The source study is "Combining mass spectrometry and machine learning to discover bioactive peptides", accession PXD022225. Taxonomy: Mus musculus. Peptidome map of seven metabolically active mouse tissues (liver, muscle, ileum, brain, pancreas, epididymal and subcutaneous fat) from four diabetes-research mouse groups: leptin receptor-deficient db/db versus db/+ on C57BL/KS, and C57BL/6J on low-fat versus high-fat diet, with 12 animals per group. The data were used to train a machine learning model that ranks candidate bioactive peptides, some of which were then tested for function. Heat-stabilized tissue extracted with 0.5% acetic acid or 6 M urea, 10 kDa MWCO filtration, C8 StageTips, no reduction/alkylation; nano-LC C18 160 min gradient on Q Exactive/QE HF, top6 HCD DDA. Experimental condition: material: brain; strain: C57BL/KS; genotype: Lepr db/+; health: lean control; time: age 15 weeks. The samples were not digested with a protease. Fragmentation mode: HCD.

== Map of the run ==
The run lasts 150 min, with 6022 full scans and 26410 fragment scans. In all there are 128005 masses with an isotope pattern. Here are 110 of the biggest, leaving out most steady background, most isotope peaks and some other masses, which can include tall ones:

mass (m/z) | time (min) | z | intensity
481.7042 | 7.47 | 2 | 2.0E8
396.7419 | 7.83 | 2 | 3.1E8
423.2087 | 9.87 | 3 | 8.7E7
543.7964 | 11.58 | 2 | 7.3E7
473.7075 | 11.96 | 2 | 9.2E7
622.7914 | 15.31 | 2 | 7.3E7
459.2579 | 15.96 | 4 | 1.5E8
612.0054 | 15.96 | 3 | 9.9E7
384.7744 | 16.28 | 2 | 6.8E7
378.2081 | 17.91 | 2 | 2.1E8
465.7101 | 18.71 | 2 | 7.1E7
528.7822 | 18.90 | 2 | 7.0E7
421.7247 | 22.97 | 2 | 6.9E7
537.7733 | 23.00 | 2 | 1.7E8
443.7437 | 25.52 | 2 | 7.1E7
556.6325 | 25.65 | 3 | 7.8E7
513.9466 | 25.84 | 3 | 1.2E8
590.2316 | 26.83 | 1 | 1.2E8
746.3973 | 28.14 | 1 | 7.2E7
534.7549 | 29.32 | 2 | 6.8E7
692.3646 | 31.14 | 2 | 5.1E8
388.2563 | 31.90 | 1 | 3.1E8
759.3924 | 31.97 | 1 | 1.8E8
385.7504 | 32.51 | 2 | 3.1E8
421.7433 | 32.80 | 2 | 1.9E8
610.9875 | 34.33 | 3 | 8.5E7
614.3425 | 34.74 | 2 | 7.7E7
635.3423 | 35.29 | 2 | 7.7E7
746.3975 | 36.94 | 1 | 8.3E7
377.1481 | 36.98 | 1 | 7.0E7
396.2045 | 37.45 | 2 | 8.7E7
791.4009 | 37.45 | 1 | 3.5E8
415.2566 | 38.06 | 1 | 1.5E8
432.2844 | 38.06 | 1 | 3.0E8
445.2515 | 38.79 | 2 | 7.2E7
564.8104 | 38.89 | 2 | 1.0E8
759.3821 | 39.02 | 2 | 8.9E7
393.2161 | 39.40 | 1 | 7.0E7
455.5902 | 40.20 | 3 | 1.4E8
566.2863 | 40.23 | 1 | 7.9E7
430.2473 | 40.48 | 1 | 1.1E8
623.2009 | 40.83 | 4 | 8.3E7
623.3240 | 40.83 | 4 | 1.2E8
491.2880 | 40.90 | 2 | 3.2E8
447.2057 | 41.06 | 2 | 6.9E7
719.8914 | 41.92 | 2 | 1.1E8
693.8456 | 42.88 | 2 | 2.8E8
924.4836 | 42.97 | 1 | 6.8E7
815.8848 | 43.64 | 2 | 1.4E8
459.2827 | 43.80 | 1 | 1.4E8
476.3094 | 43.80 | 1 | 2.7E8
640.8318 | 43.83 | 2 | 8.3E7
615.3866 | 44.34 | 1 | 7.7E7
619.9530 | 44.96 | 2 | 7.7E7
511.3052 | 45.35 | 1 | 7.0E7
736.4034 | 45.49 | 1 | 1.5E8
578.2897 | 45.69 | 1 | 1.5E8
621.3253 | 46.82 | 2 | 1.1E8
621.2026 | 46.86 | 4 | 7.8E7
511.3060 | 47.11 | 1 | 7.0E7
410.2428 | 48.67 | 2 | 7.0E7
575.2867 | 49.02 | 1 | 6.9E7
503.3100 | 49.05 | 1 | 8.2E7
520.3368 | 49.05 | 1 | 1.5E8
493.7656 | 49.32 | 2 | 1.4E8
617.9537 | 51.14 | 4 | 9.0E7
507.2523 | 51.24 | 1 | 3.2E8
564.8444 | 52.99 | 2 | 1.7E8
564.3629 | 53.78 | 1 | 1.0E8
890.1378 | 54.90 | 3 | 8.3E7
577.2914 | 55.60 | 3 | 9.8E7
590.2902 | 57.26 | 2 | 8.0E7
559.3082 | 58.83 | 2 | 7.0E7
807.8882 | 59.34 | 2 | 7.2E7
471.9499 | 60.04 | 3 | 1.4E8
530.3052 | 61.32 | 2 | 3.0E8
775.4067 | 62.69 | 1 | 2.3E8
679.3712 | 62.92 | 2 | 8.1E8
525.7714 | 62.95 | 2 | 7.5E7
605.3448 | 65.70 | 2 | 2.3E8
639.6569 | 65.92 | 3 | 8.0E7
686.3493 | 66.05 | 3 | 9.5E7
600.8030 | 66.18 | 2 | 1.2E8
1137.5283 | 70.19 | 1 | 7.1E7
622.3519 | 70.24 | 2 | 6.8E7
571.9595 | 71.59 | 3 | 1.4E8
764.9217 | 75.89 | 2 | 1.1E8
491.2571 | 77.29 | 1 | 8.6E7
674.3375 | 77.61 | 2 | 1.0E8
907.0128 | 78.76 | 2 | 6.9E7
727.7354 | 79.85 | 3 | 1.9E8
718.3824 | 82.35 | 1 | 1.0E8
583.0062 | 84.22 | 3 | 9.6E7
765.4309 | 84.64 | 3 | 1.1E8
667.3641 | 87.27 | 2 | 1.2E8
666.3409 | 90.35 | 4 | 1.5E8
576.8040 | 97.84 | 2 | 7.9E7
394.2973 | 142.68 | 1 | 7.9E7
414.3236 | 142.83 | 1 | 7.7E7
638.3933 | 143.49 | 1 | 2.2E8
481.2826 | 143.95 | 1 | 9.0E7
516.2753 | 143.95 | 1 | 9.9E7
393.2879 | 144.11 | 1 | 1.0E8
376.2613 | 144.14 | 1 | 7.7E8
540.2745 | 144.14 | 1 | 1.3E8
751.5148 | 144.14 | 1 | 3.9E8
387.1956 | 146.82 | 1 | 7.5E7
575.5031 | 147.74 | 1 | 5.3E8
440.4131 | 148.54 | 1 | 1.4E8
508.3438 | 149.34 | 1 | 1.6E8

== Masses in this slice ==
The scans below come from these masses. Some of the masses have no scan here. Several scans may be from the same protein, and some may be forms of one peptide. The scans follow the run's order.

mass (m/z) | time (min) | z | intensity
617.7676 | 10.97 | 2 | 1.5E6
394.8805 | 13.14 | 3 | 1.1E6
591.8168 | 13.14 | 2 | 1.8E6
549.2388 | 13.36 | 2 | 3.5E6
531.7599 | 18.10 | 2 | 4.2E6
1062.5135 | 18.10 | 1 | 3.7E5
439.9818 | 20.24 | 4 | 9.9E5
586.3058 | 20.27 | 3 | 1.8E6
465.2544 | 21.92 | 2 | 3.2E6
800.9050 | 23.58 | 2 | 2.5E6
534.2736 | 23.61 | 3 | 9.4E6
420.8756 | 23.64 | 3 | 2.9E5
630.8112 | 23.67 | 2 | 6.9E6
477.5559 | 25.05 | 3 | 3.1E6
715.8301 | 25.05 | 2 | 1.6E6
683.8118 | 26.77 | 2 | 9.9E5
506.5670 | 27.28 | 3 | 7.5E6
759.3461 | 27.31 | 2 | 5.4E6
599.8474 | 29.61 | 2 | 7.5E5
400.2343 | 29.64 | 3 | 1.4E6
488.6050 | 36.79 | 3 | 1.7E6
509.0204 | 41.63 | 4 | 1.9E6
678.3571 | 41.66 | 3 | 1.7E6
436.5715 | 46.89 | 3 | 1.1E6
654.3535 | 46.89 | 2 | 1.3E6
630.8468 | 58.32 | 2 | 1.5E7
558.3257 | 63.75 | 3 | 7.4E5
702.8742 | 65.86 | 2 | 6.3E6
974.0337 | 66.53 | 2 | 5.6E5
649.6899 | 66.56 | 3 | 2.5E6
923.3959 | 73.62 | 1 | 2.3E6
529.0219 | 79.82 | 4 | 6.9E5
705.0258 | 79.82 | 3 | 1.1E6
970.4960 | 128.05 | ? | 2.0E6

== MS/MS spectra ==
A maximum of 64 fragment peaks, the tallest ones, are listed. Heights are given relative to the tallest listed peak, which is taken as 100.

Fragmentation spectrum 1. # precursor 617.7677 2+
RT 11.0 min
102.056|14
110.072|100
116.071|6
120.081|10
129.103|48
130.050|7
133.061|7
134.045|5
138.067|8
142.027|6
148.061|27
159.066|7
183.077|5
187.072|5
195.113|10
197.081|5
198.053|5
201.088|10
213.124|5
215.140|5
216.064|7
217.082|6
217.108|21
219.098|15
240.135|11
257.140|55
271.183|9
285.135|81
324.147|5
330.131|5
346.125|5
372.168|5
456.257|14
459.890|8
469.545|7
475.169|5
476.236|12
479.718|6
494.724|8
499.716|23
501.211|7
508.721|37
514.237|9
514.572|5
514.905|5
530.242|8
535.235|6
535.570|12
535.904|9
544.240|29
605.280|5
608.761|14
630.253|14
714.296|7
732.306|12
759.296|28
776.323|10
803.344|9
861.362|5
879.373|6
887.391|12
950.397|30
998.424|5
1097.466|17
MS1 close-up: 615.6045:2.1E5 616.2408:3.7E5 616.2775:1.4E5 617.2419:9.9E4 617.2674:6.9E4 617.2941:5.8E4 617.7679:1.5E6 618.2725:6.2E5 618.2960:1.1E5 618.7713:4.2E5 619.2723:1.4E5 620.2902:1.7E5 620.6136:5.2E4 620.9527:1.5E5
Sequences that fit:
1) HFSEEEKEAE: 0.99
Source protein: Neuroendocrine protein 7B2 (Scg5, P12961)
Peak annotations: immonium E 102.06 | immonium H 110.07 | immonium F 120.08 | y1-H2O 130.05 | y1 148.06 | y2-H2O 201.09 | internal SE 217.08 | y2 219.10 | a2 257.14 | b2 285.14 | y3-H2O 330.13 | internal SEE 346.13 | b3 372.17 | internal SEEE 475.17 | y4 476.24 | b8-H2O^2 499.72 | b4 501.21 | b8^2 508.72 | b9-H2O^2 535.24 | b9^2 544.24 | y5 605.28 | parent-H2O^2 608.76 | b5 630.25 | b6 759.30 | b7 887.39 | y8 950.40 | b8-H2O 998.42 | y9 1097.47

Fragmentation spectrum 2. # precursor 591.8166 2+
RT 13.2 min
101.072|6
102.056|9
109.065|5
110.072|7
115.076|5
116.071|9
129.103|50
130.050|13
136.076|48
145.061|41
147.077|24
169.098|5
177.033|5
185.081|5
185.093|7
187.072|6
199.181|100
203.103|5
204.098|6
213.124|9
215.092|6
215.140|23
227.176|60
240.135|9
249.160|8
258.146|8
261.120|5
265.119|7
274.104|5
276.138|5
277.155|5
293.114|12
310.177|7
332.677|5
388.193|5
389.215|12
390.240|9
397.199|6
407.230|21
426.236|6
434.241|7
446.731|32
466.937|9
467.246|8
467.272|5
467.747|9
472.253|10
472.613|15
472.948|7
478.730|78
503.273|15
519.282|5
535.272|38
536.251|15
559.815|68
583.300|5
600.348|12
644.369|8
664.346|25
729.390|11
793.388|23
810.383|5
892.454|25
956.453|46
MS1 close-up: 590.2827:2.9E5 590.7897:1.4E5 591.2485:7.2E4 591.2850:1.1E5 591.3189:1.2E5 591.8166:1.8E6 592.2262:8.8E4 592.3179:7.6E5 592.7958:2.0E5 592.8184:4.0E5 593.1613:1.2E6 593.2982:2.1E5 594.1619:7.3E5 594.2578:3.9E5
Sequences that fit:
1) LLYEKM[Oxidation]KGGQ: 0.99
Source protein: Neuroendocrine protein 7B2 (Scg5, P12961)
Peak annotations: immonium Q 101.07 | immonium E 102.06 | y1-NH3 130.05 | immonium Y 136.08 | y1 147.08 | y2-NH3 187.07 | a2 199.18 | y2 204.10 | b2 227.18 | internal EK-H2O 240.14 | internal LY-CO 249.16 | internal EK 258.15 | y3 261.12 | internal YE-CO 265.12 | internal KM[Oxidation] 276.14 | internal LY 277.16 | internal YE 293.11 | y6^2 332.68 | y7-H2O^2 388.19 | y4 389.22 | b3 390.24 | y7^2 397.20 | y8-CH4SO^2 446.73 | y5-CH4SO 472.25 | y8^2 478.73 | y9-CH4SO^2 503.27 | b4 519.28 | y9^2 535.27 | y5 536.25 | parent-CH4SO^2 559.82 | parent-NH3^2 583.30 | y6-CH4SO 600.35 | y6 664.35 | y7-CH4SO 729.39 | y7 793.39 | y8-CH4SO 892.45 | y8 956.45

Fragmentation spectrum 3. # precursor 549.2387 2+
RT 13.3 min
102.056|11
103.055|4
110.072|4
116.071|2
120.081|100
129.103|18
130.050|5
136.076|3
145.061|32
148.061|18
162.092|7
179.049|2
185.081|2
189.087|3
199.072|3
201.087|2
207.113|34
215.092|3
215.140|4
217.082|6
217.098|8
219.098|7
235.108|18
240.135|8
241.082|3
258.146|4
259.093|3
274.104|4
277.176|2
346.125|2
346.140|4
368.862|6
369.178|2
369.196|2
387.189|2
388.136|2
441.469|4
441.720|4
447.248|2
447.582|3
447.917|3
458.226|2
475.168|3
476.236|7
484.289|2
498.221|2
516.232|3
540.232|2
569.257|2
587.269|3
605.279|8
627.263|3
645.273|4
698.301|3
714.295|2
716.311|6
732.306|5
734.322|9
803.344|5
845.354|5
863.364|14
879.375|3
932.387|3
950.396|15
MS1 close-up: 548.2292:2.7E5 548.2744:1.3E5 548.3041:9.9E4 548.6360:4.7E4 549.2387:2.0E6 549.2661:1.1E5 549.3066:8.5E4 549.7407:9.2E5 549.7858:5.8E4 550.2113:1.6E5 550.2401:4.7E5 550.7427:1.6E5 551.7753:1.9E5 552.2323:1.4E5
Compared with scan 1, this peptide measures about 137.06 Da lighter. Recurring here: scan 1's y1, y2, y4 and y5. Moved by the same mass: scan 1's b3 to 235.11 (b2 here).
Sequences that fit:
1) FSEEEKEAE: 0.99
Source protein: Neuroendocrine protein 7B2 (Scg5, P12961)
Peak annotations: immonium E 102.06 | immonium F 120.08 | y1-H2O 130.05 | y1 148.06 | internal SE-CO 189.09 | internal SE-H2O 199.07 | y2-H2O 201.09 | a2 207.11 | internal SE 217.08 | b2-H2O 217.10 | y2 219.10 | b2 235.11 | internal EK-H2O 240.14 | internal EE-H2O 241.08 | internal EK 258.15 | internal EE 259.09 | internal SEE 346.13 | b3-H2O 346.14 | internal EEK-H2O 369.18 | internal EEK 387.19 | internal EEE 388.14 | y4-H2O 458.23 | internal SEEE 475.17 | y4 476.24 | internal EEEK 516.23 | parent-H2O^2 540.23 | y5-H2O 587.27 | y5 605.28 | y6-H2O 716.31 | y6 734.32 | y7-H2O 845.35 | y7 863.36 | b7 879.38

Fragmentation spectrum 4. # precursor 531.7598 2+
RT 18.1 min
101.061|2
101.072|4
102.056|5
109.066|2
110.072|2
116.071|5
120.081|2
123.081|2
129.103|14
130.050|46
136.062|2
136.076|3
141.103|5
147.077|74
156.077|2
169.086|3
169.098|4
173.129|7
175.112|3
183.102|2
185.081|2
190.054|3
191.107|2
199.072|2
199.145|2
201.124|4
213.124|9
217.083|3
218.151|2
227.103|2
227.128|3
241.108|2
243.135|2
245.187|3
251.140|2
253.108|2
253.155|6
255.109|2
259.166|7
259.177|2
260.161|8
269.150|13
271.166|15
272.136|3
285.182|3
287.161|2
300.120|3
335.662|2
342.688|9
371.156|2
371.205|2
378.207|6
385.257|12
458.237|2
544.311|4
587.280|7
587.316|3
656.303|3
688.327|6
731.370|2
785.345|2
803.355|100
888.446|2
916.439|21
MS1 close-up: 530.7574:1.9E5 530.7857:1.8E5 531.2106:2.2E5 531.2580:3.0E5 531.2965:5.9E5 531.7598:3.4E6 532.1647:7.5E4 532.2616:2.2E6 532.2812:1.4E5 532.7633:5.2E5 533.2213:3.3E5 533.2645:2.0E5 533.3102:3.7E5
Sequences that fit:
1) DRVSETDIQ: 0.98
Source protein: Neuroendocrine protein 7B2 (Scg5, P12961)
Peak annotations: immonium Q 101.07 | immonium E 102.06 | y1-NH3 130.05 | y1 147.08 | internal SE-H2O 199.07 | internal SE 217.08 | y2-NH3 243.14 | b2-NH3 255.11 | y2 260.16 | b2 272.14 | b6-H2O^2 335.66 | b3 371.21 | b4 458.24 | b5 587.28 | b6 688.33 | b7-H2O 785.35 | b7 803.36 | a8 888.45 | b8 916.44

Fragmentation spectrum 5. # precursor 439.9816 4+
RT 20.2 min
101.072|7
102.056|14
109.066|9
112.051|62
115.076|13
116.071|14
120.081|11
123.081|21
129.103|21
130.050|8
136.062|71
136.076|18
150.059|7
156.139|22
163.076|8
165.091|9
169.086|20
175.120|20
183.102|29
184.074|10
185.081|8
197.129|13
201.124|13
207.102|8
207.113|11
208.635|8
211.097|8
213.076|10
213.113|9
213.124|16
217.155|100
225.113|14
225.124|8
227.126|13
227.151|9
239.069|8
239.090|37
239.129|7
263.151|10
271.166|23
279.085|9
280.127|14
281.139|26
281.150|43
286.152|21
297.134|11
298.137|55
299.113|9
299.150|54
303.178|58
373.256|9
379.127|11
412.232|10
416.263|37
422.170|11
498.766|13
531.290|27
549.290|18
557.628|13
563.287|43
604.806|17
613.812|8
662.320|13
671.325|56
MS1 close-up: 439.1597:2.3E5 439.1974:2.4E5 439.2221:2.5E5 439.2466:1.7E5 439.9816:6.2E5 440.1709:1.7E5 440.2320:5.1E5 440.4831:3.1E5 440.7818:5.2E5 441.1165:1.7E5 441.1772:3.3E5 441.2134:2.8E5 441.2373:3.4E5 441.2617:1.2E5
Sequences that fit:
1) SPRTPDRVSETDIQR: 0.90
Source protein: Neuroendocrine protein 7B2 (Scg5, P12961)
Peak annotations: immonium Q 101.07 | immonium E 102.06 | y1 175.12 | y3^2 208.64 | b4-NH3^2 213.11 | y2-NH3 286.15 | y2 303.18 | y3 416.26 | b9^2 498.77 | y4 531.29 | b10^2 563.29 | b11-H2O^2 604.81 | b11^2 613.81 | b12-H2O^2 662.32 | b12^2 671.33

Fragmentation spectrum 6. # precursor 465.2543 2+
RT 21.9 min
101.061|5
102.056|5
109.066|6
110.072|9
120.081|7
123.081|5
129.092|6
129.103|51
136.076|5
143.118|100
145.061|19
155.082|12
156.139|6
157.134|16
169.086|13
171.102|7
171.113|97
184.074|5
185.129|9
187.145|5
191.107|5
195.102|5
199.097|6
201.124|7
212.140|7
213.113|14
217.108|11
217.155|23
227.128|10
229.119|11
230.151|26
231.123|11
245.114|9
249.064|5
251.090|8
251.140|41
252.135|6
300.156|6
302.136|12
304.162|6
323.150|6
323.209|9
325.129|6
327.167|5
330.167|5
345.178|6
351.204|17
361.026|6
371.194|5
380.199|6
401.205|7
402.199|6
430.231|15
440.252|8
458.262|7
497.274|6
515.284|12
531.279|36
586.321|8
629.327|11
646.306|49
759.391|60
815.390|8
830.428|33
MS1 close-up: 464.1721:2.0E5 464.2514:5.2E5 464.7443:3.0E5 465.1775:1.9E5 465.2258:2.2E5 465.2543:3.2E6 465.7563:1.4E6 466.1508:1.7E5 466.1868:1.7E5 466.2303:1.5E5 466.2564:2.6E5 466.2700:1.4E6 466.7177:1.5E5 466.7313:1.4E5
Sequences that fit:
1) VALDTKGPE: 0.99
Source protein: Pyruvate kinase PKM (Pkm, P52480)
Peak annotations: immonium E 102.06 | a2 143.12 | internal GP 155.08 | internal AL-CO 157.13 | b2 171.11 | internal AL 185.13 | internal LD-CO 201.12 | internal TK-H2O 212.14 | internal LD 229.12 | internal TK 230.15 | y2 245.11 | internal ALD 300.16 | y3 302.14 | internal DTK-H2O 327.17 | internal LDT 330.17 | internal DTK 345.18 | y7-H2O^2 371.19 | y7^2 380.20 | internal ALDT 401.21 | internal DTKG 402.20 | y4 430.23 | internal LDTK 458.26 | y5 531.28 | y6 646.31 | y7 759.39 | y8 830.43

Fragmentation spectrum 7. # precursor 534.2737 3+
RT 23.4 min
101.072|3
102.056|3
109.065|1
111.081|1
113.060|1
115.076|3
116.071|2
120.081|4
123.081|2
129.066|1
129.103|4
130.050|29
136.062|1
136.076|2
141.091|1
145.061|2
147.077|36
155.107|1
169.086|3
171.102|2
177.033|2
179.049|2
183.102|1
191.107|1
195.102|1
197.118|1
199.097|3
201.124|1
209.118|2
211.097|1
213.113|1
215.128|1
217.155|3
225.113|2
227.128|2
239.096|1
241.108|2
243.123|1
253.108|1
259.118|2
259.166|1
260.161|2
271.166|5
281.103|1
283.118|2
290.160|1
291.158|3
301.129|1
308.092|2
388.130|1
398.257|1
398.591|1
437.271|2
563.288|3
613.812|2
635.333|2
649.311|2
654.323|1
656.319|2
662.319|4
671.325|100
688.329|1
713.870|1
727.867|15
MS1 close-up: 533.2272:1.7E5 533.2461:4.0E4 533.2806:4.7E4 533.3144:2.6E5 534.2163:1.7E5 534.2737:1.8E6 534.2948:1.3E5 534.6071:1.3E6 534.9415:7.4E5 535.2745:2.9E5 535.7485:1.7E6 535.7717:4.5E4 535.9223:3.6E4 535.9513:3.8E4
Relative to scan 5, this peptide measures about 156.10 Da lighter. The peaks in common include that scan's b10^2, b11^2 and b12^2. Shifted by that mass: scan 5's y2 to 147.08 (y1 here), y3 to 260.16 (y2 here).
Sequences that fit:
1) SPRTPDRVSETDIQ: 0.90
Source protein: Neuroendocrine protein 7B2 (Scg5, P12961)
Peak annotations: immonium Q 101.07 | immonium E 102.06 | y1-H2O 129.07 | y1-NH3 130.05 | y1 147.08 | b3^2 171.10 | b4-NH3^2 213.11 | y2 260.16 | b10^2 563.29 | b11^2 613.81 | b6 654.32 | b12-H2O^2 662.32 | b12^2 671.33 | b13^2 727.87

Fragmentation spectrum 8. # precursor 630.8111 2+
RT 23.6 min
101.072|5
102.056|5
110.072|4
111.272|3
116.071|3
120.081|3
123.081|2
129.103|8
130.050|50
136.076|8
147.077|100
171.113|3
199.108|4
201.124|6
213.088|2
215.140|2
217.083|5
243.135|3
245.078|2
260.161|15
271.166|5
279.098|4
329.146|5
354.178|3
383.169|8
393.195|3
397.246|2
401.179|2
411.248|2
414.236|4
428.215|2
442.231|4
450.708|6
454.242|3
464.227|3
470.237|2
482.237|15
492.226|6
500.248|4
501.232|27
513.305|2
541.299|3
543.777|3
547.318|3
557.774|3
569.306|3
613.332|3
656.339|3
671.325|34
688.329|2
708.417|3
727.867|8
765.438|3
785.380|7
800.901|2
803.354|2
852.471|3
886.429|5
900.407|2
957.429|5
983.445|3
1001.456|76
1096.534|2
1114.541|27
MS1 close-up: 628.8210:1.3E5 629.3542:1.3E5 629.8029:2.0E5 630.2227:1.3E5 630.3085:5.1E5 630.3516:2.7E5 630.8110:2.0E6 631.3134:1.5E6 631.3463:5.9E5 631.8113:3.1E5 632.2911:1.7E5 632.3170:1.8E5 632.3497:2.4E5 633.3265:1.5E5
Compared with scan 4, this peptide measures about 198.10 Da heavier. Recurring here: scan 4's y1 and y2. Moved by the same mass: that scan's b2 to 470.24 (b4 here), b3 to 569.31 (b5 here), b4 to 656.34 (b6 here), b5 to 785.38 (b7 here), b6 to 886.43 (b8 here).
Sequences that fit:
1) TPDRVSETDIQ: 0.99
Source protein: Neuroendocrine protein 7B2 (Scg5, P12961)
Peak annotations: immonium Q 101.07 | immonium E 102.06 | y1-NH3 130.05 | y1 147.08 | a2 171.11 | b2 199.11 | internal PD 213.09 | internal SE 217.08 | y2-NH3 243.14 | y2 260.16 | b7^2 393.20 | b4 470.24 | b9-H2O^2 492.23 | b9^2 501.23 | b10^2 557.77 | b5 569.31 | b6 656.34 | b7 785.38 | b8 886.43 | b9-H2O 983.45 | b9 1001.46 | b10-H2O 1096.53 | b10 1114.54

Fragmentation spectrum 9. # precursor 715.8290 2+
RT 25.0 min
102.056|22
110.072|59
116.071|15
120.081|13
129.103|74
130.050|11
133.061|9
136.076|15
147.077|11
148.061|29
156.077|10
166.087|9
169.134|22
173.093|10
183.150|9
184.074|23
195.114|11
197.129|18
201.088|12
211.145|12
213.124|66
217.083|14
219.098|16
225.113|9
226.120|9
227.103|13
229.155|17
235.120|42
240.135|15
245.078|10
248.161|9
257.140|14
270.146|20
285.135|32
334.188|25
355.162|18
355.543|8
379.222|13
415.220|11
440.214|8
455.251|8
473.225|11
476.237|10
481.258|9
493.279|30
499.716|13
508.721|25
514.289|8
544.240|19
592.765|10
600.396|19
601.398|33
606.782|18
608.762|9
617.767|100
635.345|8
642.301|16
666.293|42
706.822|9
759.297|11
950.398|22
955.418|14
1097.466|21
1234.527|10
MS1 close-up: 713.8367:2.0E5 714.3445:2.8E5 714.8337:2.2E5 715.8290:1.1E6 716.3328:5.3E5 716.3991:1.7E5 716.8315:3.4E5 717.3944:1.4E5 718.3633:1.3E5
Compared with scan 1, this peptide measures about 196.12 Da heavier. The peaks in common include that scan's y1, y2, y4, y8 and y9. Moved by the same mass, divided by the ion's charge: scan 1's b2 to 481.26 (b4 here), b6 to 955.42 (b8 here), b8^2 to 606.78 (b10^2 here), b9^2 to 642.30 (b11^2 here).
Sequences that fit:
1) VPHFSEEEKEAE: 0.99
Source protein: Neuroendocrine protein 7B2 (Scg5, P12961)
Peak annotations: immonium E 102.06 | immonium H 110.07 | immonium F 120.08 | y1-H2O 130.05 | y1 148.06 | a2 169.13 | b2 197.13 | y2-H2O 201.09 | y2 219.10 | b3 334.19 | y4 476.24 | b4 481.26 | b10^2 606.78 | y10-H2O^2 608.76 | y10^2 617.77 | b11^2 642.30 | y11^2 666.29 | parent-H2O^2 706.82 | y8 950.40 | b8 955.42 | y9 1097.47 | y10 1234.53

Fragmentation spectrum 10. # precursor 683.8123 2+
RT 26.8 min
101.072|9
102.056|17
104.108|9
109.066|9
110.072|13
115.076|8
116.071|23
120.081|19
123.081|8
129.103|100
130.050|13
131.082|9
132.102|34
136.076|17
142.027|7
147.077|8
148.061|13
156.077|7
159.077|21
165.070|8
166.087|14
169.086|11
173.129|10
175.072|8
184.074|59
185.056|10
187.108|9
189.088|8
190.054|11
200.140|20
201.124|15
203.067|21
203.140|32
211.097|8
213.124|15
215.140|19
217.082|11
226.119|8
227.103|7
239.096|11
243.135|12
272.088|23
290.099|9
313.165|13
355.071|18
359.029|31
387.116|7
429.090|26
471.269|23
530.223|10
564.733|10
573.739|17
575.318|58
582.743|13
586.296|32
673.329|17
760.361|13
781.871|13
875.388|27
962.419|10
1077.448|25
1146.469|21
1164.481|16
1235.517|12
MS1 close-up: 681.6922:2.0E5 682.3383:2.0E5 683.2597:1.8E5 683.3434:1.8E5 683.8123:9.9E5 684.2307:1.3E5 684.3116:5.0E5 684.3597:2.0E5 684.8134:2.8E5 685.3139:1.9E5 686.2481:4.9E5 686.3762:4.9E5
Sequences that fit:
1) RNSLDSSDSDSAL: 0.99
Source protein: Uncharacterized protein C11orf96 homolog (Ag2, Q3UPL5)
Peak annotations: y1 132.10 | y2 203.14 | internal DSS-H2O 272.09 | internal DSS 290.10 | b4 471.27 | b10-H2O^2 530.22 | b11-H2O^2 573.74 | b11^2 582.74 | b5 586.30 | b6 673.33 | b7 760.36 | b8 875.39 | b9 962.42 | b10 1077.45 | b11-H2O 1146.47 | b11 1164.48 | b12 1235.52

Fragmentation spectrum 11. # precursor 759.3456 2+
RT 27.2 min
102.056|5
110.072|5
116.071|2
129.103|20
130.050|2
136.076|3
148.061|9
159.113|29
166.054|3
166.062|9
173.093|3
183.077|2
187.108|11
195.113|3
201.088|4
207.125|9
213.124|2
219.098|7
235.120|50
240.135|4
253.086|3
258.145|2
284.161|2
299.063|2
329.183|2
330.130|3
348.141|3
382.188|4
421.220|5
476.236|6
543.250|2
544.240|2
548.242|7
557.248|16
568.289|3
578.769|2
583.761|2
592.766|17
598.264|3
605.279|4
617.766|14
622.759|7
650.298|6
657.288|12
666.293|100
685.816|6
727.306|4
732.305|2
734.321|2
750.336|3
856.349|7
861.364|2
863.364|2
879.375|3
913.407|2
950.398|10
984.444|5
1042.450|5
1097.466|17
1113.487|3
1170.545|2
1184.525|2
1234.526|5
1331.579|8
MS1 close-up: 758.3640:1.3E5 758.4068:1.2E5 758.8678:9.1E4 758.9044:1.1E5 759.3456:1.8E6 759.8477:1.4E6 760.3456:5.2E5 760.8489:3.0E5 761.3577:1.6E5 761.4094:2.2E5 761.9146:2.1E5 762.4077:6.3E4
Against scan 9, the neutral mass is about 87.03 Da heavier. Recurring here: that scan's y1, y2, y4, y8, y9, y10, y10^2 and y11^2. Shifted by that mass, divided by the ion's charge: that scan's b2 to 284.16 (b3 here), b3 to 421.22 (b4 here), b4 to 568.29 (b5 here), b8 to 1042.45 (b9 here), b10^2 to 650.30 (b11^2 here).
Sequences that fit:
1) SVPHFSEEEKEAE: 0.99
Source protein: Neuroendocrine protein 7B2 (Scg5, P12961)
Peak annotations: immonium E 102.06 | immonium H 110.07 | y1-H2O 130.05 | y1 148.06 | a2 159.11 | b2 187.11 | y2-H2O 201.09 | internal PH-CO 207.13 | y2 219.10 | internal PH 235.12 | internal EK-H2O 240.14 | internal EK 258.15 | b3 284.16 | internal KEA 329.18 | y3-H2O 330.13 | y3 348.14 | internal PHF 382.19 | b4 421.22 | y4 476.24 | b5 568.29 | internal PHFSE 598.26 | y5 605.28 | y10^2 617.77 | b11^2 650.30 | y11-H2O^2 657.29 | y11^2 666.29 | b12^2 685.82 | internal PHFSEE 727.31 | y6 734.32 | parent-H2O^2 750.34 | y7 863.36 | b8 913.41 | y8 950.40 | b9 1042.45 | y9 1097.47 | b10 1170.55 | y10 1234.53 | y11 1331.58

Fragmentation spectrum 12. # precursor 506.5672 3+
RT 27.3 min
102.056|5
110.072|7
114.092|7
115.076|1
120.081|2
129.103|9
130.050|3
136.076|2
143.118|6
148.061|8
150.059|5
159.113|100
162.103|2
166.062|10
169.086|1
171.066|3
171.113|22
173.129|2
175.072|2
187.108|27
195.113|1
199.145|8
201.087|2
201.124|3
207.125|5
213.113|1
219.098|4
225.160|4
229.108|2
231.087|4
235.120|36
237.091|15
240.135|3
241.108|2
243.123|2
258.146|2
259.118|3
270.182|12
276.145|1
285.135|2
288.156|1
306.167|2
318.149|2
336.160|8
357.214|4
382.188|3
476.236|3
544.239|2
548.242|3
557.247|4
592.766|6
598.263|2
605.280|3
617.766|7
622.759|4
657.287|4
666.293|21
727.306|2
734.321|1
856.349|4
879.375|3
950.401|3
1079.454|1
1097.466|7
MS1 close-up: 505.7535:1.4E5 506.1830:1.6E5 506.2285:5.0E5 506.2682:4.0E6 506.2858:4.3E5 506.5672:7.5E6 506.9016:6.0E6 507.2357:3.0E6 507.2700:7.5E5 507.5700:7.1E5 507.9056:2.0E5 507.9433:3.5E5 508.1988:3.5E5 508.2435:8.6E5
The same neutral mass as scan 11, in a different charge state and at about the same time. The peaks in common include scan 11's y2, y4, y5, y6, y8, y9, y10^2 and y11^2.
Sequences that fit:
1) SVPHFSEEEKEAE: 0.99
Source protein: Neuroendocrine protein 7B2 (Scg5, P12961)
Peak annotations: immonium E 102.06 | immonium H 110.07 | immonium F 120.08 | y1-H2O 130.05 | y1 148.06 | a2 159.11 | b2 187.11 | y2-H2O 201.09 | internal PH-CO 207.13 | y2 219.10 | internal PH 235.12 | internal EK-H2O 240.14 | internal EK 258.15 | internal HF 285.14 | internal PHF 382.19 | y4 476.24 | internal PHFSE 598.26 | y5 605.28 | y10^2 617.77 | y11-H2O^2 657.29 | y11^2 666.29 | internal PHFSEE 727.31 | y6 734.32 | y8 950.40 | y9-H2O 1079.45 | y9 1097.47

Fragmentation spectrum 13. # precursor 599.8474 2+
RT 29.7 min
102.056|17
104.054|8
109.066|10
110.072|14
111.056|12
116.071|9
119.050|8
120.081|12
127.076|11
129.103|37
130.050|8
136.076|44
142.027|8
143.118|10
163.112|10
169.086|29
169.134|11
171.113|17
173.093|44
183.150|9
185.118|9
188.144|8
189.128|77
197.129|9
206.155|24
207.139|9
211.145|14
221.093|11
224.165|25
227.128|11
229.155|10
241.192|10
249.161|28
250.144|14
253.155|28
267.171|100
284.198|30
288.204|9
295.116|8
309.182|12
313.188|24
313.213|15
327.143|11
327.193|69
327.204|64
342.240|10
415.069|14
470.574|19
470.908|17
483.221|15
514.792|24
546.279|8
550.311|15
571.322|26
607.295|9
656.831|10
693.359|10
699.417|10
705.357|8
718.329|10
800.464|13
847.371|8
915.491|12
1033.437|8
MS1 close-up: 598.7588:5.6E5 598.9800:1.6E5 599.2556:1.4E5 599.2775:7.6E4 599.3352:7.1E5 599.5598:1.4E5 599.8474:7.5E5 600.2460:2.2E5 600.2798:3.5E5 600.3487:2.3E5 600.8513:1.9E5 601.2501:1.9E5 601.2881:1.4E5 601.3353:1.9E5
Against scan 6, this peptide measures about 269.19 Da heavier. The peaks in common include scan 6's b2. Moved by the same mass, divided by the ion's charge: scan 6's y3 to 571.32 (y5 here), y4 to 699.42 (y6 here), y5 to 800.46 (y7 here), y6 to 915.49 (y8 here), y7^2 to 514.79 (y9^2 here).
Sequences that fit:
1) VALDTKGPEIR: 0.90
Source protein: Pyruvate kinase PKM (Pkm, P52480)
Peak annotations: immonium E 102.06 | a2 143.12 | b2 171.11 | b3 284.20 | y2 288.20 | y9^2 514.79 | y10^2 550.31 | y5 571.32 | y6 699.42 | y7 800.46 | y8 915.49

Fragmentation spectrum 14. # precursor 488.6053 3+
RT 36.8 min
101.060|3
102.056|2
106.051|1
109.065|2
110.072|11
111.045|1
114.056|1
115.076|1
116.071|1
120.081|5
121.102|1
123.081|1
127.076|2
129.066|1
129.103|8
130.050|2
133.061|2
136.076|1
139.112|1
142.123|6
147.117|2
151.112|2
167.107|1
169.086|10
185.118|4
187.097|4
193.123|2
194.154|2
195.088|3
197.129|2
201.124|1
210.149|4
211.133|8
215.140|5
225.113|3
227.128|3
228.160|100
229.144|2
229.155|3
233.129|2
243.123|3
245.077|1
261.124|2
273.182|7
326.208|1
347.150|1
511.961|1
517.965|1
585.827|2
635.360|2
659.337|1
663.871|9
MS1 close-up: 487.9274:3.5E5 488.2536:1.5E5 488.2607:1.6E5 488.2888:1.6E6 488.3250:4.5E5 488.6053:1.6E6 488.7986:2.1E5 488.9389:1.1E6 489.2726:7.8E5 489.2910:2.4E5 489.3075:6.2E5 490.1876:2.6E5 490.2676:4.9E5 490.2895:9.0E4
Sequences that fit:
1) HGVMEQLGIARPR: 0.90
Source protein: Neuroendocrine protein 7B2 (Scg5, P12961)
Peak annotations: immonium E 102.06 | immonium H 110.07 | b2 195.09 | y10^2 585.83 | y11^2 635.36 | y12^2 663.87

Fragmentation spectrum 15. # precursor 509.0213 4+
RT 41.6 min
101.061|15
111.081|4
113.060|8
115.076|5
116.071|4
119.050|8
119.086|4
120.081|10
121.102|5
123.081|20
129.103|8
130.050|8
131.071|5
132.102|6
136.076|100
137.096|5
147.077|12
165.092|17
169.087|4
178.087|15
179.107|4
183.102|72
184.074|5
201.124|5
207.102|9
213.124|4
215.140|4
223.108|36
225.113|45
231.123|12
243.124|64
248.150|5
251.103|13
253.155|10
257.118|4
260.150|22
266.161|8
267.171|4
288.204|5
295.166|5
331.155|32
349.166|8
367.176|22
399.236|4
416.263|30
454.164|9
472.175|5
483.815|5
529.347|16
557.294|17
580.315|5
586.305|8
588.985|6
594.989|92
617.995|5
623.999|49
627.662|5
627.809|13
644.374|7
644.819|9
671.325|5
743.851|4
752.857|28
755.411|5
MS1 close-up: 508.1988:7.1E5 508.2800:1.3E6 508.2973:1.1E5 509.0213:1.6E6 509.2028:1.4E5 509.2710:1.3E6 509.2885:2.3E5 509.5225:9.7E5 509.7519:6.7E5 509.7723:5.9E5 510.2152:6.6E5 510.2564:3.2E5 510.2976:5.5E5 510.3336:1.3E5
Sequences that fit:
1) YSPRTPDRVSETDIQRL: 0.99
Source protein: Neuroendocrine protein 7B2 (Scg5, P12961)
Peak annotations: y1 132.10 | immonium Y 136.08 | a2 223.11 | b2 251.10 | y2 288.20 | y3-NH3 399.24 | y3 416.26 | y4 529.35 | y15^3 594.99 | y16^3 624.00 | y5 644.37 | b11^2 644.82 | b13-H2O^2 743.85 | b13^2 752.86

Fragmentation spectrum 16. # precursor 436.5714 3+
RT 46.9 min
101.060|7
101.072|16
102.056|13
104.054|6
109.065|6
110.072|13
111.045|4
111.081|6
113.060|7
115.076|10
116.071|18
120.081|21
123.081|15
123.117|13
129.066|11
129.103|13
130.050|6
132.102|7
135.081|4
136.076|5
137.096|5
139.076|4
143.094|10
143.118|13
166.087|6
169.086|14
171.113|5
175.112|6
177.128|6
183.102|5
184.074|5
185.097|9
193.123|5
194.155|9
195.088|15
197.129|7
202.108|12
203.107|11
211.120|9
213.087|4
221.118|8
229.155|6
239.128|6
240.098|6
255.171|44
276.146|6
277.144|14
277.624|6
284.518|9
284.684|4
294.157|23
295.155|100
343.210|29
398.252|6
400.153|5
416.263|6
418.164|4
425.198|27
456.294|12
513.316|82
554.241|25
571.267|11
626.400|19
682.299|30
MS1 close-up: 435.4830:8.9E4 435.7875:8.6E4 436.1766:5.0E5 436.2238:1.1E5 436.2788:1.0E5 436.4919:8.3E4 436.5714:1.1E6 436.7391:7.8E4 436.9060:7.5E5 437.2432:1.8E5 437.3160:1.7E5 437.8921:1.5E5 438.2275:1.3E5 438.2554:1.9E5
Sequences that fit:
1) HGVMEQLGIARP: 0.99
Source protein: Neuroendocrine protein 7B2 (Scg5, P12961)
Peak annotations: immonium Q 101.07 | immonium E 102.06 | immonium M 104.05 | immonium H 110.07 | y1 116.07 | b2 195.09 | b3-H2O 276.15 | b5^2 277.62 | b3 294.16 | y3 343.21 | internal GIAR 398.25 | b4 425.20 | y4 456.29 | y5 513.32 | b5 554.24 | y6 626.40 | b6 682.30

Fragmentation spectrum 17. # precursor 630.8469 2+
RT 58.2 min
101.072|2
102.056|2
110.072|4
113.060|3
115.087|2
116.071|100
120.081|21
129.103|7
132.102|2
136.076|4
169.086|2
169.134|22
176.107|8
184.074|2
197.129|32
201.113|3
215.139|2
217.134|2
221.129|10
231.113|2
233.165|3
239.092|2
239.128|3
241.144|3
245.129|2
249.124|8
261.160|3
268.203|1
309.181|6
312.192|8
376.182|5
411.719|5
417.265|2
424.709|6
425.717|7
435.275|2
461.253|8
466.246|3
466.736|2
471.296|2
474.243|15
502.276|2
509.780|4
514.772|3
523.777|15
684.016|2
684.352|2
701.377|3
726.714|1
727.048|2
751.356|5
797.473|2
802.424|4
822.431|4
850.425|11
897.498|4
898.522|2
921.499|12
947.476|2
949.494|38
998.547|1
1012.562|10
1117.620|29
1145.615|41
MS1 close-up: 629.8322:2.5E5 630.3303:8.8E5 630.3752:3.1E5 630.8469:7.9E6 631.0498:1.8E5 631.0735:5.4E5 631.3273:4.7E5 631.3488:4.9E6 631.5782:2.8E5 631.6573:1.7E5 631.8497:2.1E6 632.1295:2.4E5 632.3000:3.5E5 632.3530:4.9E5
Sequences that fit:
1) FTNTMRVVPVP: 0.99
Source protein: Pyruvate kinase PKM (Pkm, P52480)
Peak annotations: y1 116.07 | immonium F 120.08 | y2-H2O 197.13 | y2 215.14 | a2 221.13 | b2-H2O 231.11 | b2 249.12 | y3 312.19 | b6^2 376.18 | b7^2 425.72 | b8-H2O^2 466.25 | b8-NH3^2 466.74 | b9-H2O^2 514.77 | b9^2 523.78 | b6 751.36 | y7 797.47 | a7 822.43 | b7 850.43 | y8 898.52 | a8 921.50 | b8 949.49 | y9 1012.56 | a10 1117.62 | b10 1145.62

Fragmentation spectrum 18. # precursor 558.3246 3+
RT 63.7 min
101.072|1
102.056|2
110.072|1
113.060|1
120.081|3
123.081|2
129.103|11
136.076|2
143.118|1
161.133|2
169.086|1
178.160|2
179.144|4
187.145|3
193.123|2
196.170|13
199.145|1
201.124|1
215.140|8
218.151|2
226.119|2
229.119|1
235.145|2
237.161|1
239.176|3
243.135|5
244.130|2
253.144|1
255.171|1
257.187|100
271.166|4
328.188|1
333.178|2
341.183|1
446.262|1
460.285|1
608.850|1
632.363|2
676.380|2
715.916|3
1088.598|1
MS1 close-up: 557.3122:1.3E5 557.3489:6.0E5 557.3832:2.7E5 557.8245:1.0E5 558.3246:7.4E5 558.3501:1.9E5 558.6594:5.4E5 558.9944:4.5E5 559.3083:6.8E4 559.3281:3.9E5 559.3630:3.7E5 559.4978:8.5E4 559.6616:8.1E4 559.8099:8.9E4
Sequences that fit:
1) LETLKTQVQSVIDKA: 0.90
Source protein: Apolipoprotein A-I (Apoa1, Q00623)
Peak annotations: immonium Q 101.07 | immonium E 102.06 | y2-NH3 201.12 | a2 215.14 | y2 218.15 | b2 243.14 | y3 333.18 | y4 446.26 | y11^2 608.85 | y6 632.36 | y13^2 715.92 | y10 1088.60

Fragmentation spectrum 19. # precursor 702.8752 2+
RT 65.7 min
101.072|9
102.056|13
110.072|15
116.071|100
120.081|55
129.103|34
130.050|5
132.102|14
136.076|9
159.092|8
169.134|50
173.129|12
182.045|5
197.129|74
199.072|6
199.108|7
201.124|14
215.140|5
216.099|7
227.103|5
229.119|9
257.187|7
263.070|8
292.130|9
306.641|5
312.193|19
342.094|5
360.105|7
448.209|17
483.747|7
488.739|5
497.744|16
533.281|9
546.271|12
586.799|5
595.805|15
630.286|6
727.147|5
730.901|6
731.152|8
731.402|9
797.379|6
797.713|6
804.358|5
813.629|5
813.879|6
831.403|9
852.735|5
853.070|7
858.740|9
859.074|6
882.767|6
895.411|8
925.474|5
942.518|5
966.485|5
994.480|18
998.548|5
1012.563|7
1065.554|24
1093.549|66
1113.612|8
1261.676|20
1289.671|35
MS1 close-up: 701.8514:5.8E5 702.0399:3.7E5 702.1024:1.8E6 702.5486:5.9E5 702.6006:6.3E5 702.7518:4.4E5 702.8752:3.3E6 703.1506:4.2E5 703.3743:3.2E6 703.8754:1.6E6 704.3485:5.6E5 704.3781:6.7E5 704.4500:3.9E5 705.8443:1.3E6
Compared with scan 17, this peptide measures about 144.06 Da heavier. Shared peaks include that scan's y1, y2, y3 and y9. Moved by the same mass, divided by the ion's charge: that scan's b6 to 895.41 (b8 here), b6^2 to 448.21 (b8^2 here), b7 to 994.48 (b9 here), b7^2 to 497.74 (b9^2 here), b8 to 1093.55 (b10 here).
Sequences that fit:
1) SGFTNTMRVVPVP: 0.99
Source protein: Pyruvate kinase PKM (Pkm, P52480)
Peak annotations: y1 116.07 | immonium F 120.08 | y2-H2O 197.13 | y2 215.14 | internal TN 216.10 | b3 292.13 | y3 312.19 | b8^2 448.21 | b9-H2O^2 488.74 | b9^2 497.74 | b11-H2O^2 586.80 | b11^2 595.81 | b8 895.41 | a9 966.49 | b9 994.48 | y9 1012.56 | a10 1065.55 | b10 1093.55 | y10 1113.61 | a12 1261.68 | b12 1289.67

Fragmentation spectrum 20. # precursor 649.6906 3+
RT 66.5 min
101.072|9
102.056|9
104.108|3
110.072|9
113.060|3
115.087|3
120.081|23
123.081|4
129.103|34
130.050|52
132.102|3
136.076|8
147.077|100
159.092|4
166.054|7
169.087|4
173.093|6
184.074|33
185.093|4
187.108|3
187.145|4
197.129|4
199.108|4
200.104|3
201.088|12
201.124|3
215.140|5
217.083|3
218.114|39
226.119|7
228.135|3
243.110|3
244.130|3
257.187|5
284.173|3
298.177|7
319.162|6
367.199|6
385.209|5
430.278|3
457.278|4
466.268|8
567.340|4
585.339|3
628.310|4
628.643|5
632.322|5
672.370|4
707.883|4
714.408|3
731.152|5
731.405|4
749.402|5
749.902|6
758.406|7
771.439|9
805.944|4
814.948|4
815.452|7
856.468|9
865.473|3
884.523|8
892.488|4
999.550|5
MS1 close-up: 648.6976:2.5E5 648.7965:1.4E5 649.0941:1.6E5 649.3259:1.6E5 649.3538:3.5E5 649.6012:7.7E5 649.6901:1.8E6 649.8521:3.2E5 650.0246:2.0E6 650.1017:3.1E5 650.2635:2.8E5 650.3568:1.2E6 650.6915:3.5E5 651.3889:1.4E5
Sequences that fit:
1) KTQVQSVIDKASETLTAQ: 0.99
Source protein: Apolipoprotein A-I (Apoa1, Q00623)
Peak annotations: immonium Q 101.07 | immonium E 102.06 | y1-NH3 130.05 | y1 147.08 | internal TA 173.09 | internal SV 187.11 | internal TL-CO 187.15 | internal TL-H2O 197.13 | y2-H2O 200.10 | y2-NH3 201.09 | internal TL 215.14 | internal SE 217.08 | y2 218.11 | internal QV 228.14 | internal DK 244.13 | y3 319.16 | b4 457.28 | b5 585.34 | b6 672.37 | b13^2 707.88 | b14-H2O^2 749.40 | b14-H2O^2+i 749.90 | b14^2 758.41 | b7 771.44 | b15-H2O^2 805.94 | b15^2 814.95 | b15^2+i 815.45 | b16-H2O^2 856.47 | b16^2 865.47 | b8 884.52 | b9 999.55

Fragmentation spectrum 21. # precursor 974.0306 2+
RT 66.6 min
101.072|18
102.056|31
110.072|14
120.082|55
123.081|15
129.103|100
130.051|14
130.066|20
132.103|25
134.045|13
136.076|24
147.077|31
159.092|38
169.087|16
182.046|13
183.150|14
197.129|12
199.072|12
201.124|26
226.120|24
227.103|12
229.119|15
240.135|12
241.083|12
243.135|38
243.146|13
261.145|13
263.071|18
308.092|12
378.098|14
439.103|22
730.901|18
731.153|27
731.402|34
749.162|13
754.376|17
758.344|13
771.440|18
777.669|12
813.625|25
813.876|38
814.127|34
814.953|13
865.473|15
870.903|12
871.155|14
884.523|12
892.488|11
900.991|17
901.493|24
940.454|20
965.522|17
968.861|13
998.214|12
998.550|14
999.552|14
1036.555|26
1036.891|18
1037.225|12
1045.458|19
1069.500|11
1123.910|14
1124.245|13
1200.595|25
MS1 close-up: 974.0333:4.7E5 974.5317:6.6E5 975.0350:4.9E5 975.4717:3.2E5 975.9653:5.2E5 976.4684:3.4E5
Same neutral mass as scan 20, in a different charge state and at about the same time. Recurring here: that scan's b7, b8, b9, b15^2, b16^2 and y1.
Sequences that fit:
1) KTQVQSVIDKASETLTAQ: 0.90
Source protein: Apolipoprotein A-I (Apoa1, Q00623)
Peak annotations: immonium Q 101.07 | immonium E 102.06 | y1-NH3 130.05 | y1 147.08 | b7 771.44 | b15^2 814.95 | b16^2 865.47 | b8 884.52 | b17^2 900.99 | b17^2+i 901.49 | parent-NH3^2 965.52 | b9 999.55

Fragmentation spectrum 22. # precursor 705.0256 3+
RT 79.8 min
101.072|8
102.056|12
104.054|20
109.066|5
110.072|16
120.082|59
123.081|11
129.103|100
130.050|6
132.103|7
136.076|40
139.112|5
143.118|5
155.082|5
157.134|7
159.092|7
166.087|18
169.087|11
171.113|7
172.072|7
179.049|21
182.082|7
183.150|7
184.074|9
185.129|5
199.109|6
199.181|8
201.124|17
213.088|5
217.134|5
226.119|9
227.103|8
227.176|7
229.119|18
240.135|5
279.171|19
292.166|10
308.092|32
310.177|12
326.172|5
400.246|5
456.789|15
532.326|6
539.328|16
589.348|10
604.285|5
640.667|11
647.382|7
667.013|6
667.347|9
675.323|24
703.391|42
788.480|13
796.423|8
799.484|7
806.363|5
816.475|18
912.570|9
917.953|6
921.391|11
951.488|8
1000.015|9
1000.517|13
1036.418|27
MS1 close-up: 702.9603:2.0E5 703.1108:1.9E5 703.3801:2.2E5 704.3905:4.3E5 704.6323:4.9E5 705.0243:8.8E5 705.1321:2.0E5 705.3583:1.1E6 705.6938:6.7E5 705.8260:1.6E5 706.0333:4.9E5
Sequences that fit:
1) ERGGFGAMDDPFKNKALLF: 0.90
Source protein: Epidermal growth factor receptor substrate 15-like 1 (Eps15l1, Q60902)
Peak annotations: a1 102.06 | immonium M 104.05 | immonium F 120.08 | y1 166.09 | y2 279.17 | y9^2 539.33 | b6 604.29 | b7 675.32 | b8 806.36 | b17^2 917.95 | b9 921.39 | b10 1036.42

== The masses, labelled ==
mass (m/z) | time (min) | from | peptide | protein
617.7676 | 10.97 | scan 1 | HFSEEEKEAE | Scg5
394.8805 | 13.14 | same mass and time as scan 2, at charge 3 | LLYEKM[Oxidation]KGGQ | Scg5
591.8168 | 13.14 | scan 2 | LLYEKM[Oxidation]KGGQ | Scg5
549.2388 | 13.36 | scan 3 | FSEEEKEAE | Scg5
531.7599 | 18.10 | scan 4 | DRVSETDIQ | Scg5
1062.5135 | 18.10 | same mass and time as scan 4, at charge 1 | DRVSETDIQ | Scg5
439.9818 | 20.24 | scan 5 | SPRTPDRVSETDIQR | Scg5
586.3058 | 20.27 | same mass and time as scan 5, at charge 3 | SPRTPDRVSETDIQR | Scg5
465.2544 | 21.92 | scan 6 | VALDTKGPE | Pkm
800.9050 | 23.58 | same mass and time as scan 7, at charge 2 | SPRTPDRVSETDIQ | Scg5
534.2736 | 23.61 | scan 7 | SPRTPDRVSETDIQ | Scg5
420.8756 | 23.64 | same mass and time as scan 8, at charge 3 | TPDRVSETDIQ | Scg5
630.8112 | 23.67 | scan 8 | TPDRVSETDIQ | Scg5
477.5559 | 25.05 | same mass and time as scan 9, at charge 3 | VPHFSEEEKEAE | Scg5
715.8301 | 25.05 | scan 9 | VPHFSEEEKEAE | Scg5
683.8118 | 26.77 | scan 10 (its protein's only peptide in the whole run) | RNSLDSSDSDSAL | Ag2 (rests on one peptide)
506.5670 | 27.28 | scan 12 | SVPHFSEEEKEAE | Scg5
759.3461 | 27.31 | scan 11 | SVPHFSEEEKEAE | Scg5
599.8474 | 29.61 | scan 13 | VALDTKGPEIR | Pkm
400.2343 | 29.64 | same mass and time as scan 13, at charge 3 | VALDTKGPEIR | Pkm
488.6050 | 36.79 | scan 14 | HGVMEQLGIARPR | Scg5
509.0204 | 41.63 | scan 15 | YSPRTPDRVSETDIQRL | Scg5
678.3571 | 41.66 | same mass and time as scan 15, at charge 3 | YSPRTPDRVSETDIQRL | Scg5
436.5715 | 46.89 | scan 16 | HGVMEQLGIARP | Scg5
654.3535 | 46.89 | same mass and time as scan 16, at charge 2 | HGVMEQLGIARP | Scg5
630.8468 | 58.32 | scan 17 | FTNTMRVVPVP | Pkm
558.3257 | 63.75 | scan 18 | LETLKTQVQSVIDKA | Apoa1
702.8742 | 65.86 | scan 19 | SGFTNTMRVVPVP | Pkm
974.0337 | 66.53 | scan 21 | KTQVQSVIDKASETLTAQ | Apoa1
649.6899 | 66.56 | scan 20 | KTQVQSVIDKASETLTAQ | Apoa1
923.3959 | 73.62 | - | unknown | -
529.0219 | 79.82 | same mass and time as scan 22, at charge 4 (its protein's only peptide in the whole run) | ERGGFGAMDDPFKNKALLF | Eps15l1 (rests on one peptide)
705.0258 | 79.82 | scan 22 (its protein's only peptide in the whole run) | ERGGFGAMDDPFKNKALLF | Eps15l1 (rests on one peptide)
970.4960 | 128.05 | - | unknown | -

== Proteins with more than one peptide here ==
- Scans 1, 2, 3, 4, 5, 7, 8, 9, 11, 12, 14, 15 and 16: 12 peptides of Neuroendocrine protein 7B2 (Scg5, P12961). These scans cover residues 27-43, 45-57, 167-176 and 200-212 of its 212 residues.
- Scans 6, 13, 17 and 19: 4 peptides of Pyruvate kinase PKM (Pkm, P52480). These scans cover residues 110-120 and 519-531 of its 531 residues.
- Scans 18, 20 and 21: 2 peptides of Apolipoprotein A-I (Apoa1, Q00623). These scans cover residues 243-264 of its 264 residues.